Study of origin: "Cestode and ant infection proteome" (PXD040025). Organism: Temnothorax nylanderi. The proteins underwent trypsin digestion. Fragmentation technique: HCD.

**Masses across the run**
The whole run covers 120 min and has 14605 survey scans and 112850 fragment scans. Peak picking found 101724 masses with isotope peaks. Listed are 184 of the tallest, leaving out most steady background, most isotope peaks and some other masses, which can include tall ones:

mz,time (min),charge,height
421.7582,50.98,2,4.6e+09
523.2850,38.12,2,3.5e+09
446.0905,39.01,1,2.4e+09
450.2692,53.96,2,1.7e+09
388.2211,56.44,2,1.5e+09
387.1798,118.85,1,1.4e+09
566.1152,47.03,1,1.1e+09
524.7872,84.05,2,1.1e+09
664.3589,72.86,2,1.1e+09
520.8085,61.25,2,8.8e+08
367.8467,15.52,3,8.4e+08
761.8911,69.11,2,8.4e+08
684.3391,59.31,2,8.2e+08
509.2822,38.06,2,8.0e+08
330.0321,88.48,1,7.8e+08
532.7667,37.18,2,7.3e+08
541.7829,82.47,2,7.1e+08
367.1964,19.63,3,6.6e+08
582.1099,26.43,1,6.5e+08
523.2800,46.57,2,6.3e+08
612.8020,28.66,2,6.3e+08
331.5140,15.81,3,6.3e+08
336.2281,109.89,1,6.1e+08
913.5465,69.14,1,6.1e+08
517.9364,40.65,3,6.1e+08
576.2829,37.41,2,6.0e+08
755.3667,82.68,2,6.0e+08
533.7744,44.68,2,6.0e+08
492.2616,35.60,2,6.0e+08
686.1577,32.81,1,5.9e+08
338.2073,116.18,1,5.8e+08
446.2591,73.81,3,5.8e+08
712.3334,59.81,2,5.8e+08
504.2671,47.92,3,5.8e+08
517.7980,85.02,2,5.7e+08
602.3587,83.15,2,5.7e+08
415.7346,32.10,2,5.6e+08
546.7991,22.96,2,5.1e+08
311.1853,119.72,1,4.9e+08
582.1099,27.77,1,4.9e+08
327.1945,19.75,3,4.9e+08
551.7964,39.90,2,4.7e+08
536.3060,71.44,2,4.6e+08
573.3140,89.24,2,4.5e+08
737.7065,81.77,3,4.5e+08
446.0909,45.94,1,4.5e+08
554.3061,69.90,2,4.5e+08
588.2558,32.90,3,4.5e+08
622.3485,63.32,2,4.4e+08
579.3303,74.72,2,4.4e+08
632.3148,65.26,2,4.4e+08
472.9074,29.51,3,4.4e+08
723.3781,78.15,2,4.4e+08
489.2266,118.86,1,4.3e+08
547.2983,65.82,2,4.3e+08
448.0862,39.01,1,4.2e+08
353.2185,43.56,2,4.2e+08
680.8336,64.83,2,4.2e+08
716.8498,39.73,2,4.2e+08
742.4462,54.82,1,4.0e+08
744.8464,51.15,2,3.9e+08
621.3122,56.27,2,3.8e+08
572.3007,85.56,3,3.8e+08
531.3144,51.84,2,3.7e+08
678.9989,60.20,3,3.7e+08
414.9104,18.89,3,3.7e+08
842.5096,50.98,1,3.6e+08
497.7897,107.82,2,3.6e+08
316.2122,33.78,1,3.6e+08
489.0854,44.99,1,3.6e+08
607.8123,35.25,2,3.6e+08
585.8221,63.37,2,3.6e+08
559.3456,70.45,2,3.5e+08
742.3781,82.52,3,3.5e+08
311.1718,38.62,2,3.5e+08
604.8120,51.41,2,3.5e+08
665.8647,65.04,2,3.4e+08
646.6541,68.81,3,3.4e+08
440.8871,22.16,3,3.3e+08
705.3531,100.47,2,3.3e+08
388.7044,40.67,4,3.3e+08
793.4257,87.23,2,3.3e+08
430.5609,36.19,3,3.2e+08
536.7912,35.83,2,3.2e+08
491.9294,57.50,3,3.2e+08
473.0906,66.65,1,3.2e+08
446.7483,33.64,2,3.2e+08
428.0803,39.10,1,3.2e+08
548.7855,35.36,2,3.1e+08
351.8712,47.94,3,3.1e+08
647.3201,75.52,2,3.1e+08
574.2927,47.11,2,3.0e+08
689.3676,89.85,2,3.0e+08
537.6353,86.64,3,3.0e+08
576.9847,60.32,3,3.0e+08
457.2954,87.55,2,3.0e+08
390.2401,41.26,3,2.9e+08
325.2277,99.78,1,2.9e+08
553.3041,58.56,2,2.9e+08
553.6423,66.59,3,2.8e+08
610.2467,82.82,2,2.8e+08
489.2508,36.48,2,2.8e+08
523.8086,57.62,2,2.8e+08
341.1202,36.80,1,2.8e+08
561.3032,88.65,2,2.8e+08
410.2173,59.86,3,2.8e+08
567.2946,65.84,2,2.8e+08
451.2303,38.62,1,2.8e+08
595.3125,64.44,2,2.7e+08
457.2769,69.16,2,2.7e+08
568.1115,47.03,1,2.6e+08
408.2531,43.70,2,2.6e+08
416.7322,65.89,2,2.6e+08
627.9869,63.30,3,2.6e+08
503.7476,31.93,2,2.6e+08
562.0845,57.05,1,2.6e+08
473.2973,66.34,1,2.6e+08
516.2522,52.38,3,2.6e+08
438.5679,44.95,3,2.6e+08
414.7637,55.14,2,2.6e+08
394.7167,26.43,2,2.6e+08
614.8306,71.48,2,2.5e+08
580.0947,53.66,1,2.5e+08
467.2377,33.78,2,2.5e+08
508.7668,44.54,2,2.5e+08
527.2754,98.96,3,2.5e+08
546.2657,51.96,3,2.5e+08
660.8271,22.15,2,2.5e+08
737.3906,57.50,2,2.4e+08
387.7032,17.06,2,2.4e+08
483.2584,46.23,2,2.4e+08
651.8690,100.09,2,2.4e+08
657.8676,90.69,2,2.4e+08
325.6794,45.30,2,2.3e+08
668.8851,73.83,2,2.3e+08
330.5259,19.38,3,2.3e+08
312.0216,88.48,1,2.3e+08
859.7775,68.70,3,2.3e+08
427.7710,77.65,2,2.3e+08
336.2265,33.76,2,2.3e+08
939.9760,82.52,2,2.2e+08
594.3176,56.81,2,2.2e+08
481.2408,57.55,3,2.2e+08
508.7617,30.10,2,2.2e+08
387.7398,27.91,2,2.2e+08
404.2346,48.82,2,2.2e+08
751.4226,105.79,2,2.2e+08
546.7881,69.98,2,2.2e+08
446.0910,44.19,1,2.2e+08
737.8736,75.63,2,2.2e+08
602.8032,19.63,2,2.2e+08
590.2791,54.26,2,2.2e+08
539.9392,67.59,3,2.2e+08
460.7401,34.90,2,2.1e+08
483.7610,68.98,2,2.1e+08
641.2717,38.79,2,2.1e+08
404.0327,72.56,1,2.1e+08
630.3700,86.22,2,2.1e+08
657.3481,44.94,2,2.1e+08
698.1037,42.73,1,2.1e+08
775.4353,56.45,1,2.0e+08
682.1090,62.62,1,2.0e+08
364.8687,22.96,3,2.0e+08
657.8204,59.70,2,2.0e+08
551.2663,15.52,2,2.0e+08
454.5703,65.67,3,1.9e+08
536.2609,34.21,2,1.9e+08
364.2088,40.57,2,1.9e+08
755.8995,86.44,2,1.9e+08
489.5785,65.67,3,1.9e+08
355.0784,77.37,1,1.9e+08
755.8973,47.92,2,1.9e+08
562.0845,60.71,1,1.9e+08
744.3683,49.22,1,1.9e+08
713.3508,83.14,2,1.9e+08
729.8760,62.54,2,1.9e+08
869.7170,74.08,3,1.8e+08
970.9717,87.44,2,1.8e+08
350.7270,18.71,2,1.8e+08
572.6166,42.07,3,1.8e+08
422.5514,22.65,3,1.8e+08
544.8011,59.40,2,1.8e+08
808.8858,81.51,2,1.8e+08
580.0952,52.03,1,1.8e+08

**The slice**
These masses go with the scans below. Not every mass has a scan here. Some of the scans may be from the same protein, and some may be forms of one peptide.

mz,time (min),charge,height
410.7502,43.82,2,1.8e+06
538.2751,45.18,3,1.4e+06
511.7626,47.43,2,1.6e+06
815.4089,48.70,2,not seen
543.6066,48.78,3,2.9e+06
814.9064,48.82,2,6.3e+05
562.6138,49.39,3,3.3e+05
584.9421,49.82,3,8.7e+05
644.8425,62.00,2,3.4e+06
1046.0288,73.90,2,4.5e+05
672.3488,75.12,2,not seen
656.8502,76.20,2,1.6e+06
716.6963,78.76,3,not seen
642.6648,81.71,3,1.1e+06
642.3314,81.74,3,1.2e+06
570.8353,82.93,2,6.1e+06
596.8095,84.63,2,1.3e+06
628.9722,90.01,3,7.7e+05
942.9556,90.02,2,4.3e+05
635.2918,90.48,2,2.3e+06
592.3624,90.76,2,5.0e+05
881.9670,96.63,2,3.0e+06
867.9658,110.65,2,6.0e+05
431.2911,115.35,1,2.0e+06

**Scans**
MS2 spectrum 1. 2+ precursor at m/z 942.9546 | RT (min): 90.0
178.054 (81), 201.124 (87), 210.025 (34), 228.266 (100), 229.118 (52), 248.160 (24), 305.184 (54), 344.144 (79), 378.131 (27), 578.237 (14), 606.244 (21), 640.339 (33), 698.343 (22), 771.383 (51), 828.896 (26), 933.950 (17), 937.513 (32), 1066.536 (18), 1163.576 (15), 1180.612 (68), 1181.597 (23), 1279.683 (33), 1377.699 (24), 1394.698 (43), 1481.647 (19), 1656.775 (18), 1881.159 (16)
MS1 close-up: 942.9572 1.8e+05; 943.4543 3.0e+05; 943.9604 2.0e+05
Possible identities:
* DIDFDVNEFRETVGTK (prob. 0.99)
From: Cytosolic non-specific dipeptidase (LOC112455172, A0A6J1PSE8, Temnothorax curvispinosus)
Ions assigned:
201.124  a2
229.118  b2
248.160  y2
305.184  y3
344.144  b3
378.131  int. DFD
606.244  b5
640.339  y11²⁺
771.383  y13²⁺
828.896  y14²⁺
933.950  parent-H2O²⁺
937.513  y8
1066.536  y9
1163.576  y10-NH3
1180.612  y10
1279.683  y11
1394.698  y12
1481.647  b12
1656.775  y14

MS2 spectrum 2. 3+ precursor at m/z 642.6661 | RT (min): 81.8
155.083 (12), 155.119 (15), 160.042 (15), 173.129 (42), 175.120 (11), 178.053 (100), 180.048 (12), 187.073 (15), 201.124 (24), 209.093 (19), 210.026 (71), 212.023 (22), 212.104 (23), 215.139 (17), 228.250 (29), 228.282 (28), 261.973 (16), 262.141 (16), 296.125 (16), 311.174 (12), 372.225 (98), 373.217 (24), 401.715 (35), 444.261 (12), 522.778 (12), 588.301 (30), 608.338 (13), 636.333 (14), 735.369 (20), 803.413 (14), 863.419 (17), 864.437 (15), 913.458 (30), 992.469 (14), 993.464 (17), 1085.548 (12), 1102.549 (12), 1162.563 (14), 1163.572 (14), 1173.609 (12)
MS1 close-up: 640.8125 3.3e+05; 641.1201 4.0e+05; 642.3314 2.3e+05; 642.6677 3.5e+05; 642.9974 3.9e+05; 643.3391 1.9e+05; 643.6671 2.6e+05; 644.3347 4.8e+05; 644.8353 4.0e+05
Possible identities:
* QPSLSIHGIEGAFSEPGAK as its M+1 isotope (prob. 0.90)
From: Cytosolic non-specific dipeptidase (LOC112455172, A0A6J1PSE8, Temnothorax curvispinosus)
Ions assigned:
201.124  y2-NH3
209.093  b2-NH3
296.125  b3-NH3
372.225  y4
401.715  b8-H2O²⁺
522.778  b10-H2O²⁺
588.301  y6
608.338  b6-H2O
636.333  parent-H2O³⁺
735.369  y7
803.413  b8-NH3
863.419  y9
992.469  y10
993.464  y10 isotope
1102.549  b11-NH3
1162.563  y12
1163.572  y12 isotope

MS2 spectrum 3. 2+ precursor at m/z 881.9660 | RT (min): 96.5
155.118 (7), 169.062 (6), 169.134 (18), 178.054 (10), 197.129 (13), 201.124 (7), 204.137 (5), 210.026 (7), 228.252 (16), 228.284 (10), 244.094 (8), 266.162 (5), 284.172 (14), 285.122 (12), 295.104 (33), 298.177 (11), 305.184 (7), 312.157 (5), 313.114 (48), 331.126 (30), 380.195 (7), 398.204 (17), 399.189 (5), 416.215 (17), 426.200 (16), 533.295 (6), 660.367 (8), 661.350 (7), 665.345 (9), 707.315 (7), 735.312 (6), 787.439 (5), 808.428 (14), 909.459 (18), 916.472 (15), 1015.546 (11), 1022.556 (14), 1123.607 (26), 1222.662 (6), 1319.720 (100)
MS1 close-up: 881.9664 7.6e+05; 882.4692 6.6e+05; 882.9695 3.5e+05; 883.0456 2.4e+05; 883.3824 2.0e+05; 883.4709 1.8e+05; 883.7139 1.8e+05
Possible identities:
* EGGSIPVTLTFQEVTGK (prob. 0.99)
From: Cytosolic non-specific dipeptidase (LOC112455172, A0A6J1PSE8, Temnothorax curvispinosus)
Ions assigned:
169.062  b2-H2O
169.134  int. PV-CO
197.129  int. PV
201.124  int. SI
204.137  y2
244.094  b3
298.177  int. SIP
305.184  y3
313.114  b4-H2O
331.126  b4
426.200  b5-H2O
533.295  y5
660.367  y12²⁺
661.350  y6
808.428  y7
909.459  y8
1022.556  y9
1123.607  y10
1222.662  y11
1319.720  y12

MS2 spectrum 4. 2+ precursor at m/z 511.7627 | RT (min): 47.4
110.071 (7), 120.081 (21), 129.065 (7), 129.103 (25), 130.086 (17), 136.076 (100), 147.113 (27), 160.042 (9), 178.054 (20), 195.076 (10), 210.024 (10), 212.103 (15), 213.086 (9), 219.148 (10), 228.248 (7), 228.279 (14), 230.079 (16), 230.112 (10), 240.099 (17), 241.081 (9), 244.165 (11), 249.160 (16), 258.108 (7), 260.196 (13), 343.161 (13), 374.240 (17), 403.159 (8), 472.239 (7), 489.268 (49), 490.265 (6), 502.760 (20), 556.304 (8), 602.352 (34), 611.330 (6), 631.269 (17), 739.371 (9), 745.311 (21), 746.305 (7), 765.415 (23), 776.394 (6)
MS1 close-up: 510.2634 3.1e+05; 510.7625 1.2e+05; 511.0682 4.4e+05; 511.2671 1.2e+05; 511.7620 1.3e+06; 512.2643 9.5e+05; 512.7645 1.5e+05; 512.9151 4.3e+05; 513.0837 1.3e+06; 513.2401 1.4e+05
Possible identities:
* QEYIDNLK (prob. 0.99)
From: Cytosolic non-specific dipeptidase (LOC112455172, A0A6J1PSE8, Temnothorax curvispinosus)
Ions assigned:
129.103  y1-H2O
130.086  y1-NH3
136.076  imm(Y)
147.113  y1
230.079  int. DN
230.112  a2
240.099  b2-H2O
241.081  b2-NH3
258.108  b2
260.196  y2
343.161  int. IDN
374.240  y3
403.159  b3-H2O
472.239  y4-NH3
489.268  y4
502.760  parent-H2O²⁺
602.352  y5
631.269  b5-H2O
745.311  b6-H2O
746.305  b6-NH3
765.415  y6

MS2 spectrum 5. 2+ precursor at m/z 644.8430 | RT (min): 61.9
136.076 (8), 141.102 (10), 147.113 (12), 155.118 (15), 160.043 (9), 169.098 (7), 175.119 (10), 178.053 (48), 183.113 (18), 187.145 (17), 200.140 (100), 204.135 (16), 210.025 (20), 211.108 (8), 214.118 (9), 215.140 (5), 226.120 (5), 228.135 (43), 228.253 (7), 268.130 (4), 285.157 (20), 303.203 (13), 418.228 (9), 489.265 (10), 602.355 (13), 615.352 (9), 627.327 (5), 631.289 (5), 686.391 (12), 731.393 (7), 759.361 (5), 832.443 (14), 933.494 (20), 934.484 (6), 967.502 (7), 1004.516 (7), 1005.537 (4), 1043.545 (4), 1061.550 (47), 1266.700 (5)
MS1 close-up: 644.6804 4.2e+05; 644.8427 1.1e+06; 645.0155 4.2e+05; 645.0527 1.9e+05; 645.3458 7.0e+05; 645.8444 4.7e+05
Possible identities:
* NLGATTELADVGK (prob. 0.99)
From: Cytosolic non-specific dipeptidase (LOC112455172, A0A6J1PSE8, Temnothorax curvispinosus)
Ions assigned:
147.113  y1
200.140  a2
204.135  y2
211.108  b2-NH3
228.135  b2
268.130  b3-NH3
285.157  b3
303.203  y3
418.228  y4
489.265  y5
602.355  y6
731.393  y7
832.443  y8
933.494  y9
1043.545  y11-H2O
1061.550  y11

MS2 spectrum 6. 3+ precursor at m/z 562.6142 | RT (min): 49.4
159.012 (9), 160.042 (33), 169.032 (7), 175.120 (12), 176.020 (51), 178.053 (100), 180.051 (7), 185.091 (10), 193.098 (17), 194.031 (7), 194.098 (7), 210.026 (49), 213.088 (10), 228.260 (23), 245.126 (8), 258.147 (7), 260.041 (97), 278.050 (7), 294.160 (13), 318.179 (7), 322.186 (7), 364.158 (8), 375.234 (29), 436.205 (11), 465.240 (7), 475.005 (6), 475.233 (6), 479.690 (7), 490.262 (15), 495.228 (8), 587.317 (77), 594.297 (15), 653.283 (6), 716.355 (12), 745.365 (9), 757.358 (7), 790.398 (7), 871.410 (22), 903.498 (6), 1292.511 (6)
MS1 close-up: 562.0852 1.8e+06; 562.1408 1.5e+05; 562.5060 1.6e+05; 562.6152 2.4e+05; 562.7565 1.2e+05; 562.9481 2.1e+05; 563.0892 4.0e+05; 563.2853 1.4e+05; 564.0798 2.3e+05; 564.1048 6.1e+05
Possible identities:
* (cam)-ATQHVYNVEPDLSR (prob. 0.45)
* ATQH(cam)VYNVEPDLSR (prob. 0.25)
From: Cytosolic non-specific dipeptidase (LOC112455172, A0A6J1PSE8, Temnothorax curvispinosus), if the peptide is right
Ions assigned for the leading candidate:
175.120  y1
245.126  y2-NH3
294.160  y5²⁺
375.234  y3
436.205  b7²⁺
465.240  y8²⁺
490.262  y4
495.228  b4
587.317  y5
594.297  b5
716.355  y6
757.358  b6
871.410  b7

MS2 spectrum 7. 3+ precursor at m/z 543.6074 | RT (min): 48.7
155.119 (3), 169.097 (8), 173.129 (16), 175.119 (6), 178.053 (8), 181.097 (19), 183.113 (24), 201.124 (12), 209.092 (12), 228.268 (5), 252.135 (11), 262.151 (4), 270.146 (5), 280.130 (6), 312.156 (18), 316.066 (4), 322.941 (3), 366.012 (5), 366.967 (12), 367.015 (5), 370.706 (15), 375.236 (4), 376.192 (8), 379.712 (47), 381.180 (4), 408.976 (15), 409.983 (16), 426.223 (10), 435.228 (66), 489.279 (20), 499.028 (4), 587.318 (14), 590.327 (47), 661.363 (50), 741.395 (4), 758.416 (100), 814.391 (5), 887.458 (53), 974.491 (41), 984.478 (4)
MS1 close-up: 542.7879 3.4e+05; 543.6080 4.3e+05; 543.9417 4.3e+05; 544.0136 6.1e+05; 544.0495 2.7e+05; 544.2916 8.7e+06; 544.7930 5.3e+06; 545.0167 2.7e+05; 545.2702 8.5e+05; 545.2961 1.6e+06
Possible identities:
* ATQHVYNVEPDLSR (prob. 0.90)
From: Cytosolic non-specific dipeptidase (LOC112455172, A0A6J1PSE8, Temnothorax curvispinosus)
Ions assigned:
175.119  y1
262.151  y2
375.236  y3
587.318  y5
814.391  b7

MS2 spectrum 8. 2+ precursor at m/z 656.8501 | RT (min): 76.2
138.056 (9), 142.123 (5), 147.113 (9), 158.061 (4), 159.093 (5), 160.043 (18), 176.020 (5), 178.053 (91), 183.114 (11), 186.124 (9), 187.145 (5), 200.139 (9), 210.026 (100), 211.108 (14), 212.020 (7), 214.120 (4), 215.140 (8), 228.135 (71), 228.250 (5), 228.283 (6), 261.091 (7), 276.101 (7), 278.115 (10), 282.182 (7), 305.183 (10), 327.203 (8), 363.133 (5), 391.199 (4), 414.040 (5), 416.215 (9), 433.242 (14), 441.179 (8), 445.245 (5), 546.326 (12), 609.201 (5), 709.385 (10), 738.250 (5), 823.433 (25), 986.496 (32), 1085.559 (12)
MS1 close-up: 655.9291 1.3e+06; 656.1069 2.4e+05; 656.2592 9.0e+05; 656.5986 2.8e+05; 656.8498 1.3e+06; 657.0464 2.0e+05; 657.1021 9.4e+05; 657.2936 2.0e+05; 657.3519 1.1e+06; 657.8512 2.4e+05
Possible identities:
* LNVYNYIQGTK (prob. 0.99)
From: Cytosolic non-specific dipeptidase (LOC112455172, A0A6J1PSE8, Temnothorax curvispinosus)
Ions assigned:
147.113  y1
200.139  a2
211.108  b2-NH3
228.135  b2
305.183  y3
327.203  b3
391.199  int. NYI
416.215  y4-NH3
433.242  y4
441.179  int. YNY
546.326  y5
709.385  y6
823.433  y7
986.496  y8
1085.559  y9

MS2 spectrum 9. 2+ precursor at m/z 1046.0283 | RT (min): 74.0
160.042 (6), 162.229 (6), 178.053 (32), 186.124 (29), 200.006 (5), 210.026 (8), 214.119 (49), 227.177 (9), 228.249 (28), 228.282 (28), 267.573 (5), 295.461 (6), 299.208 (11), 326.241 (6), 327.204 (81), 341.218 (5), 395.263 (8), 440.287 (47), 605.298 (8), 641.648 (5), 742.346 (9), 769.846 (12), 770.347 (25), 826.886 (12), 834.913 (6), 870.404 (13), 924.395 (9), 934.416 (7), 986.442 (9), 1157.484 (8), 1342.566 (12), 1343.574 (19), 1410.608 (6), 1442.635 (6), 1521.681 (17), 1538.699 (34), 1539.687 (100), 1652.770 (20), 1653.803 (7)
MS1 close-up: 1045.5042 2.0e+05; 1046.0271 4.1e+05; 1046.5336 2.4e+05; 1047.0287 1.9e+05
Possible identities:
* NVLLLPVGQGDDGAHSQNEK (prob. 0.90)
From: Cytosolic non-specific dipeptidase (LOC112455172, A0A6J1PSE8, Temnothorax curvispinosus)
Ions assigned:
186.124  a2
214.119  b2
227.177  int. LL
299.208  a3
327.204  b3
440.287  b4
742.346  y6
769.846  y15²⁺
870.404  y8
1157.484  y11
1342.566  y13
1343.574  y13 isotope
1538.699  y15

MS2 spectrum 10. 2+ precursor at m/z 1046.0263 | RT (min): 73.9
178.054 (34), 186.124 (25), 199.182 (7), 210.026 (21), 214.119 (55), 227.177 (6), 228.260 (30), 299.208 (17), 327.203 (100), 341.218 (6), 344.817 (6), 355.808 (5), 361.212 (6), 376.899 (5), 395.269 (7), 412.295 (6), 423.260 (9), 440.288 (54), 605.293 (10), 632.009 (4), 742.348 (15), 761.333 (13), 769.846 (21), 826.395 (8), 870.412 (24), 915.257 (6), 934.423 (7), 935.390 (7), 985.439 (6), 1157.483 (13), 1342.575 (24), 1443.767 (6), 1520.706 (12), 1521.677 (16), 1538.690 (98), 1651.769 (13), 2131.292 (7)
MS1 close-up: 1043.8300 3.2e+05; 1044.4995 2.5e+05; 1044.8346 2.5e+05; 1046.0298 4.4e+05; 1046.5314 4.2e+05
The same precursor as scan 9 and at about the same time. The peaks in common include scan 9's b3, b4, y6, y8, y11, y13, y15 and y15²⁺.
Possible identities:
* NVLLLPVGQGDDGAHSQNEK (prob. 0.99)
From: Cytosolic non-specific dipeptidase (LOC112455172, A0A6J1PSE8, Temnothorax curvispinosus)
Ions assigned:
186.124  a2
199.182  int. LL-CO
214.119  b2
227.177  int. LL
299.208  a3
327.203  b3
412.295  a4
423.260  b4-NH3
440.288  b4
605.293  y5
742.348  y6
761.333  y15-NH3²⁺
769.846  y15²⁺
826.395  y16²⁺
870.412  y8
985.439  y9
1157.483  y11
1342.575  y13
1521.677  y15-NH3
1538.690  y15
1651.769  y16

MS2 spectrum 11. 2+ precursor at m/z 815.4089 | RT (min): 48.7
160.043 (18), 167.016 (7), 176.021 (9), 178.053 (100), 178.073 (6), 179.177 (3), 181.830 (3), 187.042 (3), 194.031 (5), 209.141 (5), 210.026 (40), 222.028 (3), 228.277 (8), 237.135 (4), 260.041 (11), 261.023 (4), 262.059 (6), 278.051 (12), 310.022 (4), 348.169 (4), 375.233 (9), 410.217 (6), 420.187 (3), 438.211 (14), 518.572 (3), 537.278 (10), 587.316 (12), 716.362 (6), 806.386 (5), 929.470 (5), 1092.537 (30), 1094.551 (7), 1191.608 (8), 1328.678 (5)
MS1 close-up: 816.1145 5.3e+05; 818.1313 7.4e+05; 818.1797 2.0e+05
Possible identities:
* ATQHVYNVEPDLSR as its M+1 isotope (prob. 0.99)
From: Cytosolic non-specific dipeptidase (LOC112455172, A0A6J1PSE8, Temnothorax curvispinosus)
Ions assigned:
375.233  y3
410.217  a4
438.211  b4
537.278  b5
587.316  y5
716.362  y6
806.386  parent-NH3²⁺
929.470  y8
1092.537  y9
1191.608  y10
1328.678  y11

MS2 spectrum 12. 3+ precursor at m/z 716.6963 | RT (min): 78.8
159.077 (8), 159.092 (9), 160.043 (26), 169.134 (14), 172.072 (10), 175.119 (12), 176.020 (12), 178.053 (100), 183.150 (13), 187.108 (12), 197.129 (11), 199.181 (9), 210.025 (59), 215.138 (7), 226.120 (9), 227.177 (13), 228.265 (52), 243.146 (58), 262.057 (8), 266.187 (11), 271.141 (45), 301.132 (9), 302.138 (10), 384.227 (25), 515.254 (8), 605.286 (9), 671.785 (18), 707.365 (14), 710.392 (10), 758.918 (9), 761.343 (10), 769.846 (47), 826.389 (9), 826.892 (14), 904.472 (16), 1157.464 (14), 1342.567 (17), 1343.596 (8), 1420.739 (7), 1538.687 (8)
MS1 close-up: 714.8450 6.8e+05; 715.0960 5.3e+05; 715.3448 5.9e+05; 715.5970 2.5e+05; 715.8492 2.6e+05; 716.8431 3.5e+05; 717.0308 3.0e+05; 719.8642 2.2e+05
Possible identities:
* (cam)-NVLLLPVGQGDDGAHSQNEK (prob. 0.35)
From: Cytosolic non-specific dipeptidase (LOC112455172, A0A6J1PSE8, Temnothorax curvispinosus), if the peptide is right
Ions assigned:
172.072  b1
243.146  a2
271.141  b2
384.227  b3
605.286  y5
671.785  y13²⁺
769.846  y15²⁺
826.389  y16²⁺
826.892  y16²⁺ isotope
1342.567  y13
1538.687  y15

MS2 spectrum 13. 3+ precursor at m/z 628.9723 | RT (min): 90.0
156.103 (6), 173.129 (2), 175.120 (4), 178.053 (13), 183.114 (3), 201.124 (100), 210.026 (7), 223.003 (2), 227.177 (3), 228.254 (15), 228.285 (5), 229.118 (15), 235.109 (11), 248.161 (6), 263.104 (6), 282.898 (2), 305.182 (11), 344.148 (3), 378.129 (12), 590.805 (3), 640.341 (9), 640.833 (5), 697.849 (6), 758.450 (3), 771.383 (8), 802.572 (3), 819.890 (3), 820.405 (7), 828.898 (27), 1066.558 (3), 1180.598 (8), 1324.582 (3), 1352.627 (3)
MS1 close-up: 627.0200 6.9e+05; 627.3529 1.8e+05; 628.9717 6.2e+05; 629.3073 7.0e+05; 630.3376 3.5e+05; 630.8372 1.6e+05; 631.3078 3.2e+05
The same neutral mass as scan 1, in a different charge state and at about the same time. The peaks in common include scan 1's b3, y2, y3, y9, y10, y11²⁺, y13²⁺ and y14²⁺.
Possible identities:
* DIDFDVNEFRETVGTK (prob. 0.99)
From: Cytosolic non-specific dipeptidase (LOC112455172, A0A6J1PSE8, Temnothorax curvispinosus)
Ions assigned:
201.124  a2
229.118  b2
235.109  int. DF-CO
248.161  y2
263.104  int. DF
305.182  y3
344.148  b3
378.129  int. DFD
590.805  y10²⁺
640.341  y11²⁺
697.849  y12²⁺
771.383  y13²⁺
819.890  y14-H2O²⁺
828.898  y14²⁺
1066.558  y9
1180.598  y10

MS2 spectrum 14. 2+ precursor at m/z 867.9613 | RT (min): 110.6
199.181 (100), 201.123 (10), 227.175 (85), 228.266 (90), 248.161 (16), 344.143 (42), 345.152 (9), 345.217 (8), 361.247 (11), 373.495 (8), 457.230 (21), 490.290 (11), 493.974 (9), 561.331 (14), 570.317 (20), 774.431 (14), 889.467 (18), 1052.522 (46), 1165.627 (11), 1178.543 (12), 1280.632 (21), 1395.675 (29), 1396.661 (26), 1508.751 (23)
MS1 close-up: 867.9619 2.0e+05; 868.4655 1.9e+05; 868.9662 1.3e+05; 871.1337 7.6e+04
Possible identities:
* ILIDN(deam)IYDNVAELTK (prob. 0.99)
From: Cytosolic non-specific dipeptidase (LOC112455172, A0A6J1PSE8, Temnothorax curvispinosus)
Ions assigned:
199.181  a2
227.175  b2
248.161  y2
361.247  y3
457.230  int. LIDN(deam)
490.290  y4
561.331  y5
570.317  b5
774.431  y7
889.467  y8
1052.522  y9
1165.627  y10
1280.632  y11
1395.675  y12
1508.751  y13

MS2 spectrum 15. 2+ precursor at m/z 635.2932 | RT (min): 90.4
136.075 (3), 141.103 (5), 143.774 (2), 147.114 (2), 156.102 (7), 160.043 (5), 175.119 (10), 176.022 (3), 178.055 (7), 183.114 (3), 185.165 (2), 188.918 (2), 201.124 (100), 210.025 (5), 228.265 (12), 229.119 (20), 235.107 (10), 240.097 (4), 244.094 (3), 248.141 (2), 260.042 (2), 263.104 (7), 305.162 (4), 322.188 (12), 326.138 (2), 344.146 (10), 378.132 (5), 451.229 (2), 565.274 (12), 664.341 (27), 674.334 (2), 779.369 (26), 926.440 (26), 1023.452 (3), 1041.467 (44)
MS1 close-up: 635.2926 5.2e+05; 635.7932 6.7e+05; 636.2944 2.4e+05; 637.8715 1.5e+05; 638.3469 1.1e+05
Against scan 1, the neutral mass is about 615.32 Da lighter. Shared peaks include that scan's b2 and b3. Moved by the same mass: scan 1's y8 to 322.188 (y2 here), y12 to 779.369 (y6 here), y14 to 1041.467 (y8 here).
Possible identities:
* DIDFDVNEFR (prob. 0.99)
From: Cytosolic non-specific dipeptidase (LOC112455172, A0A6J1PSE8, Temnothorax curvispinosus)
Ions assigned:
175.119  y1
201.124  a2
229.119  b2
235.107  int. DF-CO
244.094  int. NE
263.104  int. DF
305.162  y2-NH3
322.188  y2
326.138  b3-H2O
344.146  b3
378.132  int. DFD
451.229  y3
565.274  y4
664.341  y5
779.369  y6
926.440  y7
1023.452  y8-H2O
1041.467  y8

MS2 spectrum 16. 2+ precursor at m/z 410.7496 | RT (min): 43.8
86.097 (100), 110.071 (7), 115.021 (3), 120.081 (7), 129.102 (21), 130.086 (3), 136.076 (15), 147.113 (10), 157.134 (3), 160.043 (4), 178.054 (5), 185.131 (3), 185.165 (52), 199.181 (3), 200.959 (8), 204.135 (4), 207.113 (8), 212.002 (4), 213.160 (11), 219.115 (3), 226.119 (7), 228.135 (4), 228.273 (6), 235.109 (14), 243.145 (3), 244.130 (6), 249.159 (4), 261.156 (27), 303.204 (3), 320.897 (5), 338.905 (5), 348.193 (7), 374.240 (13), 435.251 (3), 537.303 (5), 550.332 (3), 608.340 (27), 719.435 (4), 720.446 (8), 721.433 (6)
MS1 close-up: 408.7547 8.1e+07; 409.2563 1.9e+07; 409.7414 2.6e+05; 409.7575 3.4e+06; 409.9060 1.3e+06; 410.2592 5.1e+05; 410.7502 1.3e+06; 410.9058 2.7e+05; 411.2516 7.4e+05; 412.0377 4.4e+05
Possible identities:
* VIAYINK (prob. 0.99)
From: Cytosolic non-specific dipeptidase (LOC112455172, A0A6J1PSE8, Temnothorax curvispinosus)
Ions assigned:
86.097  imm(L/I)
129.102  y1-H2O
130.086  y1-NH3
136.076  imm(Y)
147.113  y1
185.165  a2
207.113  int. AY-CO
213.160  b2
228.135  int. IN
235.109  int. AY
243.145  y2-H2O
244.130  y2-NH3
261.156  y2
348.193  int. IAY
374.240  y3
537.303  y4
608.340  y5

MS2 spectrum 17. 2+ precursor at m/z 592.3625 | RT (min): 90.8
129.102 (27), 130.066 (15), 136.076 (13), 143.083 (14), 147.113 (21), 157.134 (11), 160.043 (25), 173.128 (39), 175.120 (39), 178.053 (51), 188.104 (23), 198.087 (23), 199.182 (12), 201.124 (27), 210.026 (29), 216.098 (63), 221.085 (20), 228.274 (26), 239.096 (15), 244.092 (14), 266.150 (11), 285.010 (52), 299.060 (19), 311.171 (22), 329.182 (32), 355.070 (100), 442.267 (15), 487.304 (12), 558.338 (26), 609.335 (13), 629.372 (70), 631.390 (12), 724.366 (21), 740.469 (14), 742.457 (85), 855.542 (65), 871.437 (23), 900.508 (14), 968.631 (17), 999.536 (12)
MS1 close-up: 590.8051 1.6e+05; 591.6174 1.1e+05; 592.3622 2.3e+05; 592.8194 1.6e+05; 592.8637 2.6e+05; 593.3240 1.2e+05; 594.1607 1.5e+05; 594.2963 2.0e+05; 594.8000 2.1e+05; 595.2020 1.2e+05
Possible identities:
* NTLLIAALQAR (prob. 0.99)
From: Dolichyl-diphosphooligosaccharide--protein glycosyltransferase 48 kDa subunit (LOC112460977, A0A6J1QL67, Temnothorax curvispinosus)
Ions assigned:
143.083  int. AA
175.120  y1
188.104  a2
198.087  b2-H2O
216.098  b2
311.171  b3-H2O
329.182  b3
442.267  b4
487.304  y4
558.338  y5
629.372  y6
742.457  y7
855.542  y8
968.631  y9

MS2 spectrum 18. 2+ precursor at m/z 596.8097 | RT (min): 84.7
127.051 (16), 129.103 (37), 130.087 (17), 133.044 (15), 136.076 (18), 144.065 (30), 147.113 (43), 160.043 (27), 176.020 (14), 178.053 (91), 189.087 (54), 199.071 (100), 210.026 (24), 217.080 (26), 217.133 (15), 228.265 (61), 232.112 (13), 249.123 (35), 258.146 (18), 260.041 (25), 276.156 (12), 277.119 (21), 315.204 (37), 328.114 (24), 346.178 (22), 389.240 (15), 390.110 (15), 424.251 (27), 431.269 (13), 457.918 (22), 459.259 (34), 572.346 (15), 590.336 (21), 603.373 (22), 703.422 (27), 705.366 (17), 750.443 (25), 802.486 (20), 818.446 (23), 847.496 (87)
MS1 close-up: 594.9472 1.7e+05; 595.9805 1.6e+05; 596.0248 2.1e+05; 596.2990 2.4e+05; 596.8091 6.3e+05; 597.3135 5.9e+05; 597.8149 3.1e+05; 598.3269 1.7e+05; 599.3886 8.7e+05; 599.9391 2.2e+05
Possible identities:
* DTEPFTLIEK (prob. 0.99)
From: Cytosolic non-specific dipeptidase (LOC112455172, A0A6J1PSE8, Temnothorax curvispinosus)
Ions assigned:
129.103  y1-H2O
130.087  y1-NH3
147.113  y1
189.087  a2
199.071  b2-H2O
217.080  b2
249.123  int. FT
258.146  y2-H2O
276.156  y2
328.114  b3-H2O
346.178  int. PFT
389.240  y3
424.251  y7²⁺
459.259  int. PFTL
572.346  int. PFTLI
603.373  y5
750.443  y6
847.496  y7

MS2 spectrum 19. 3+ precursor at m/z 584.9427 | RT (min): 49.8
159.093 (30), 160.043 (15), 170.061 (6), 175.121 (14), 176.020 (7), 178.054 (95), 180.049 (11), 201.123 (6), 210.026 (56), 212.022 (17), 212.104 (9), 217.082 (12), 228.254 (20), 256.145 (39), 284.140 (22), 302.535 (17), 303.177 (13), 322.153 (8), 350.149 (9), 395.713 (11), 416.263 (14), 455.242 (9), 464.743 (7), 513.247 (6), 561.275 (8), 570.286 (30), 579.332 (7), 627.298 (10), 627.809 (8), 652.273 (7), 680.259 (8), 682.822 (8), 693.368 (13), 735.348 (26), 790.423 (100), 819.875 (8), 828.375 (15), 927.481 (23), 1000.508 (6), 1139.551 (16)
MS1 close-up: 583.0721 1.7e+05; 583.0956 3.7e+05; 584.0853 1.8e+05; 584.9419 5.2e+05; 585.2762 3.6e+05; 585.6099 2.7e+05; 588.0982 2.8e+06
Possible identities:
* PWSENPDHPNYIAGR (prob. 0.99)
From: Cytosolic non-specific dipeptidase (LOC112455172, A0A6J1PSE8, Temnothorax curvispinosus)
Ions assigned:
159.093  imm(W)
175.121  y1
212.104  int. NP
217.082  int. SE
256.145  a2
284.140  b2
303.177  y3
350.149  int. PDH
395.713  y7²⁺
416.263  y4
513.247  y9-NH3²⁺
561.275  y10-H2O²⁺
570.286  y10²⁺
579.332  y5
627.298  y11²⁺
682.822  y12-H2O²⁺
693.368  y6
735.348  y13²⁺
790.423  y7
819.875  y14-NH3²⁺
828.375  y14²⁺
927.481  y8
1139.551  y10

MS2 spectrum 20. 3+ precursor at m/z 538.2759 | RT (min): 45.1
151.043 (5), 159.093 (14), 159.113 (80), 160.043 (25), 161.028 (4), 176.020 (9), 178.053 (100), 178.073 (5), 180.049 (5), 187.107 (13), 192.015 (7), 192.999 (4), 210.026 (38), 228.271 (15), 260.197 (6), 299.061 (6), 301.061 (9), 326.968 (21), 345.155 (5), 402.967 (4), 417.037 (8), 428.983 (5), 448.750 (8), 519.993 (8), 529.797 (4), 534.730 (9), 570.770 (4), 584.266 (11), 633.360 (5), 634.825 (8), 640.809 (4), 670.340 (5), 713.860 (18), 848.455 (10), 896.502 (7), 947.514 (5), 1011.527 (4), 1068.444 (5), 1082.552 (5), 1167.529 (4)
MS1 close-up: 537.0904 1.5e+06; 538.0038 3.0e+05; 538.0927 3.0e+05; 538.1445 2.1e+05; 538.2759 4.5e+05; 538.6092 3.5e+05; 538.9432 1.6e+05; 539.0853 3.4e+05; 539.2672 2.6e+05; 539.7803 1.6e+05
Possible identities:
* SVSAWADHRDEVIK (prob. 0.99)
From: Cytosolic non-specific dipeptidase (LOC112455172, A0A6J1PSE8, Temnothorax curvispinosus)
Ions assigned:
159.093  imm(W)
159.113  a2
187.107  b2
260.197  y2
345.155  int. SAW
448.750  y7²⁺
634.825  y10²⁺
670.340  y11²⁺
713.860  y12²⁺
896.502  y7
1011.527  y8
1082.552  y9

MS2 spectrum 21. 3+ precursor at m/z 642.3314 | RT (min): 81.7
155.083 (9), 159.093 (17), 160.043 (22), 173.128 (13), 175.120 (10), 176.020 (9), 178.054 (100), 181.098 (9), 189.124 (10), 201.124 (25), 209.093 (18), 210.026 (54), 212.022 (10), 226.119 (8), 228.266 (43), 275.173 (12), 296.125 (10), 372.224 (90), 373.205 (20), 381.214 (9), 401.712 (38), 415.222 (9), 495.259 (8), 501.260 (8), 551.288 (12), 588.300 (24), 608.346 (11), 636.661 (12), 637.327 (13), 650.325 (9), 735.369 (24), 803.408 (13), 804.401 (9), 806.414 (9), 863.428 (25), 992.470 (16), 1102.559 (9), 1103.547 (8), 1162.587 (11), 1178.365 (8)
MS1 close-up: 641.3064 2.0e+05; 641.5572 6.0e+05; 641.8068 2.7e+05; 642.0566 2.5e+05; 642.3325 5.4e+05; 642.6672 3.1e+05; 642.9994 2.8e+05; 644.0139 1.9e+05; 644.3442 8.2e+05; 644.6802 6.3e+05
Possible identities:
* QPSLSIHGIEGAFSEPGAK (prob. 0.99)
From: Cytosolic non-specific dipeptidase (LOC112455172, A0A6J1PSE8, Temnothorax curvispinosus)
Ions assigned:
155.083  int. PG
201.124  y2-NH3
209.093  b2-NH3
226.119  b2
275.173  y3
296.125  b3-NH3
372.224  y4
373.205  b7-H2O²⁺
401.712  b8-H2O²⁺
495.259  b5-H2O
551.288  b11-H2O²⁺
588.300  y6
608.346  b6-H2O
636.661  parent-NH3³⁺
650.325  y13²⁺
735.369  y7
803.408  b8-NH3
806.414  y8
863.428  y9
992.470  y10
1102.559  b11-NH3
1162.587  y12

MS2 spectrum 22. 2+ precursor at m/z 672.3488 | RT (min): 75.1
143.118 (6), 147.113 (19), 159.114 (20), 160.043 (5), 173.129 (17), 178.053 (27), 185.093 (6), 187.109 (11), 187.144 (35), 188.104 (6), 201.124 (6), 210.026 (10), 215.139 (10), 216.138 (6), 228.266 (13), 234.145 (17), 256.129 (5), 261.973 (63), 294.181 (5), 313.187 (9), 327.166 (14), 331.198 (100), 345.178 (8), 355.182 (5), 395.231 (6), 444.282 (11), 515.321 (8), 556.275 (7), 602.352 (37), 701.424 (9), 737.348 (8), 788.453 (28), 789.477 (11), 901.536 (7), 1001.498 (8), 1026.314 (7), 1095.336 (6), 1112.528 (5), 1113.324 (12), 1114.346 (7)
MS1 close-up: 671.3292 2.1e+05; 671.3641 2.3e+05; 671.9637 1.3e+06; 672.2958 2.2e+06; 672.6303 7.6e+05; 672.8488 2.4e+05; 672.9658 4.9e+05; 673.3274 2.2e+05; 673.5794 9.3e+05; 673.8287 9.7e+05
Possible identities:
* TLQDSGYALTFK (prob. 0.90)
From: Dolichyl-diphosphooligosaccharide--protein glycosyltransferase 48 kDa subunit (LOC112460977, A0A6J1QL67, Temnothorax curvispinosus)
Ions assigned:
147.113  y1
187.144  a2
215.139  b2
294.181  y2
395.231  y3
556.275  y10-H2O²⁺
1001.498  y9
1112.528  y10-NH3

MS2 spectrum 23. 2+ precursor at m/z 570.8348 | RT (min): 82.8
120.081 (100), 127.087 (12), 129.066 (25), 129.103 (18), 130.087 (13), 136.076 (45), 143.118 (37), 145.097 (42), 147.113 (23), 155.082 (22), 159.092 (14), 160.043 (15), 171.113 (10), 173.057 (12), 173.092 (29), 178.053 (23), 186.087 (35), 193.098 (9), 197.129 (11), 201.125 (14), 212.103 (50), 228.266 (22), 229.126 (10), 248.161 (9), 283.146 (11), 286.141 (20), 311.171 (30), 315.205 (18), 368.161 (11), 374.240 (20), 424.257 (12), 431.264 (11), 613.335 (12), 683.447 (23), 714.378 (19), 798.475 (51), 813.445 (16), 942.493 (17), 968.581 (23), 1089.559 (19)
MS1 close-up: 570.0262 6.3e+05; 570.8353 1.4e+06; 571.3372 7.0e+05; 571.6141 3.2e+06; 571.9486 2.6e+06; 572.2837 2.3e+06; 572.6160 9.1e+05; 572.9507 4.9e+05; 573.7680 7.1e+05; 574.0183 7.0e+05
Possible identities:
* ATGIDIPVNLK (prob. 0.99)
From: Cytosolic non-specific dipeptidase (LOC112455172, A0A6J1PSE8, Temnothorax curvispinosus)
Ions assigned:
129.103  y1-H2O
130.087  y1-NH3
145.097  a2
147.113  y1
155.082  b2-H2O
173.092  b2
212.103  b3-H2O
286.141  int. GID
311.171  int. PVN
374.240  y3
424.257  int. IPVN
683.447  y6
798.475  y7
968.581  y9

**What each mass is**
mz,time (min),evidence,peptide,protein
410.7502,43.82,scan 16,VIAYINK,Cytosolic non-specific dipeptidase (A0A6J1PSE8)
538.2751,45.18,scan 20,SVSAWADHRDEVIK,Cytosolic non-specific dipeptidase (A0A6J1PSE8)
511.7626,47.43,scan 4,QEYIDNLK,Cytosolic non-specific dipeptidase (A0A6J1PSE8)
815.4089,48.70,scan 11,ATQHVYNVEPDLSR as its M+1 isotope,Cytosolic non-specific dipeptidase (A0A6J1PSE8)
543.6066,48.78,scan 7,ATQHVYNVEPDLSR,Cytosolic non-specific dipeptidase (A0A6J1PSE8)
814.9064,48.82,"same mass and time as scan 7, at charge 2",ATQHVYNVEPDLSR,Cytosolic non-specific dipeptidase (A0A6J1PSE8)
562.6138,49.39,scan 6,(cam)-ATQHVYNVEPDLSR (only a guess),"Cytosolic non-specific dipeptidase (A0A6J1PSE8), if the peptide is right"
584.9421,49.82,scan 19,PWSENPDHPNYIAGR,Cytosolic non-specific dipeptidase (A0A6J1PSE8)
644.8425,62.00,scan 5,NLGATTELADVGK,Cytosolic non-specific dipeptidase (A0A6J1PSE8)
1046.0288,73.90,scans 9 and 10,NVLLLPVGQGDDGAHSQNEK,Cytosolic non-specific dipeptidase (A0A6J1PSE8)
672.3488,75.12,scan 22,TLQDSGYALTFK,Dolichyl-diphosphooligosaccharide--protein glycosyltransferase 48 kDa subunit (A0A6J1QL67)
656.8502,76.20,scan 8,LNVYNYIQGTK,Cytosolic non-specific dipeptidase (A0A6J1PSE8)
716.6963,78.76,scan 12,(cam)-NVLLLPVGQGDDGAHSQNEK (only a guess),"Cytosolic non-specific dipeptidase (A0A6J1PSE8), if the peptide is right"
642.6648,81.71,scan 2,QPSLSIHGIEGAFSEPGAK as its M+1 isotope,Cytosolic non-specific dipeptidase (A0A6J1PSE8)
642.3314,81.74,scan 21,QPSLSIHGIEGAFSEPGAK,Cytosolic non-specific dipeptidase (A0A6J1PSE8)
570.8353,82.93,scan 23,ATGIDIPVNLK,Cytosolic non-specific dipeptidase (A0A6J1PSE8)
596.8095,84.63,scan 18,DTEPFTLIEK,Cytosolic non-specific dipeptidase (A0A6J1PSE8)
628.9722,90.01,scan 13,DIDFDVNEFRETVGTK,Cytosolic non-specific dipeptidase (A0A6J1PSE8)
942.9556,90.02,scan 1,DIDFDVNEFRETVGTK,Cytosolic non-specific dipeptidase (A0A6J1PSE8)
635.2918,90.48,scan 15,DIDFDVNEFR,Cytosolic non-specific dipeptidase (A0A6J1PSE8)
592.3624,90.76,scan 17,NTLLIAALQAR,Dolichyl-diphosphooligosaccharide--protein glycosyltransferase 48 kDa subunit (A0A6J1QL67)
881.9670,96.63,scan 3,EGGSIPVTLTFQEVTGK,Cytosolic non-specific dipeptidase (A0A6J1PSE8)
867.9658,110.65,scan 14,ILIDN(deam)IYDNVAELTK,Cytosolic non-specific dipeptidase (A0A6J1PSE8)
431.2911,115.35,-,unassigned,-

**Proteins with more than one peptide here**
- Scans 1, 2, 3, 4, 5, 7, 8, 9, 10, 11, 13, 14, 15, 16, 18, 19, 20, 21 and 23: 15 peptides of Cytosolic non-specific dipeptidase (LOC112455172, A0A6J1PSE8, Temnothorax curvispinosus). These scans cover residues 19-26, 33-46, 57-69, 115-124, 152-162, 260-274, 282-297, 315-333, 361-367, 388-402 and 404-465 of its 477 residues. Scans 6 and 12 may belong here too.
- Scans 17 and 22: 2 peptides of Dolichyl-diphosphooligosaccharide--protein glycosyltransferase 48 kDa subunit (LOC112460977, A0A6J1QL67, Temnothorax curvispinosus). These scans cover residues 42-53 and 216-226 of its 434 residues.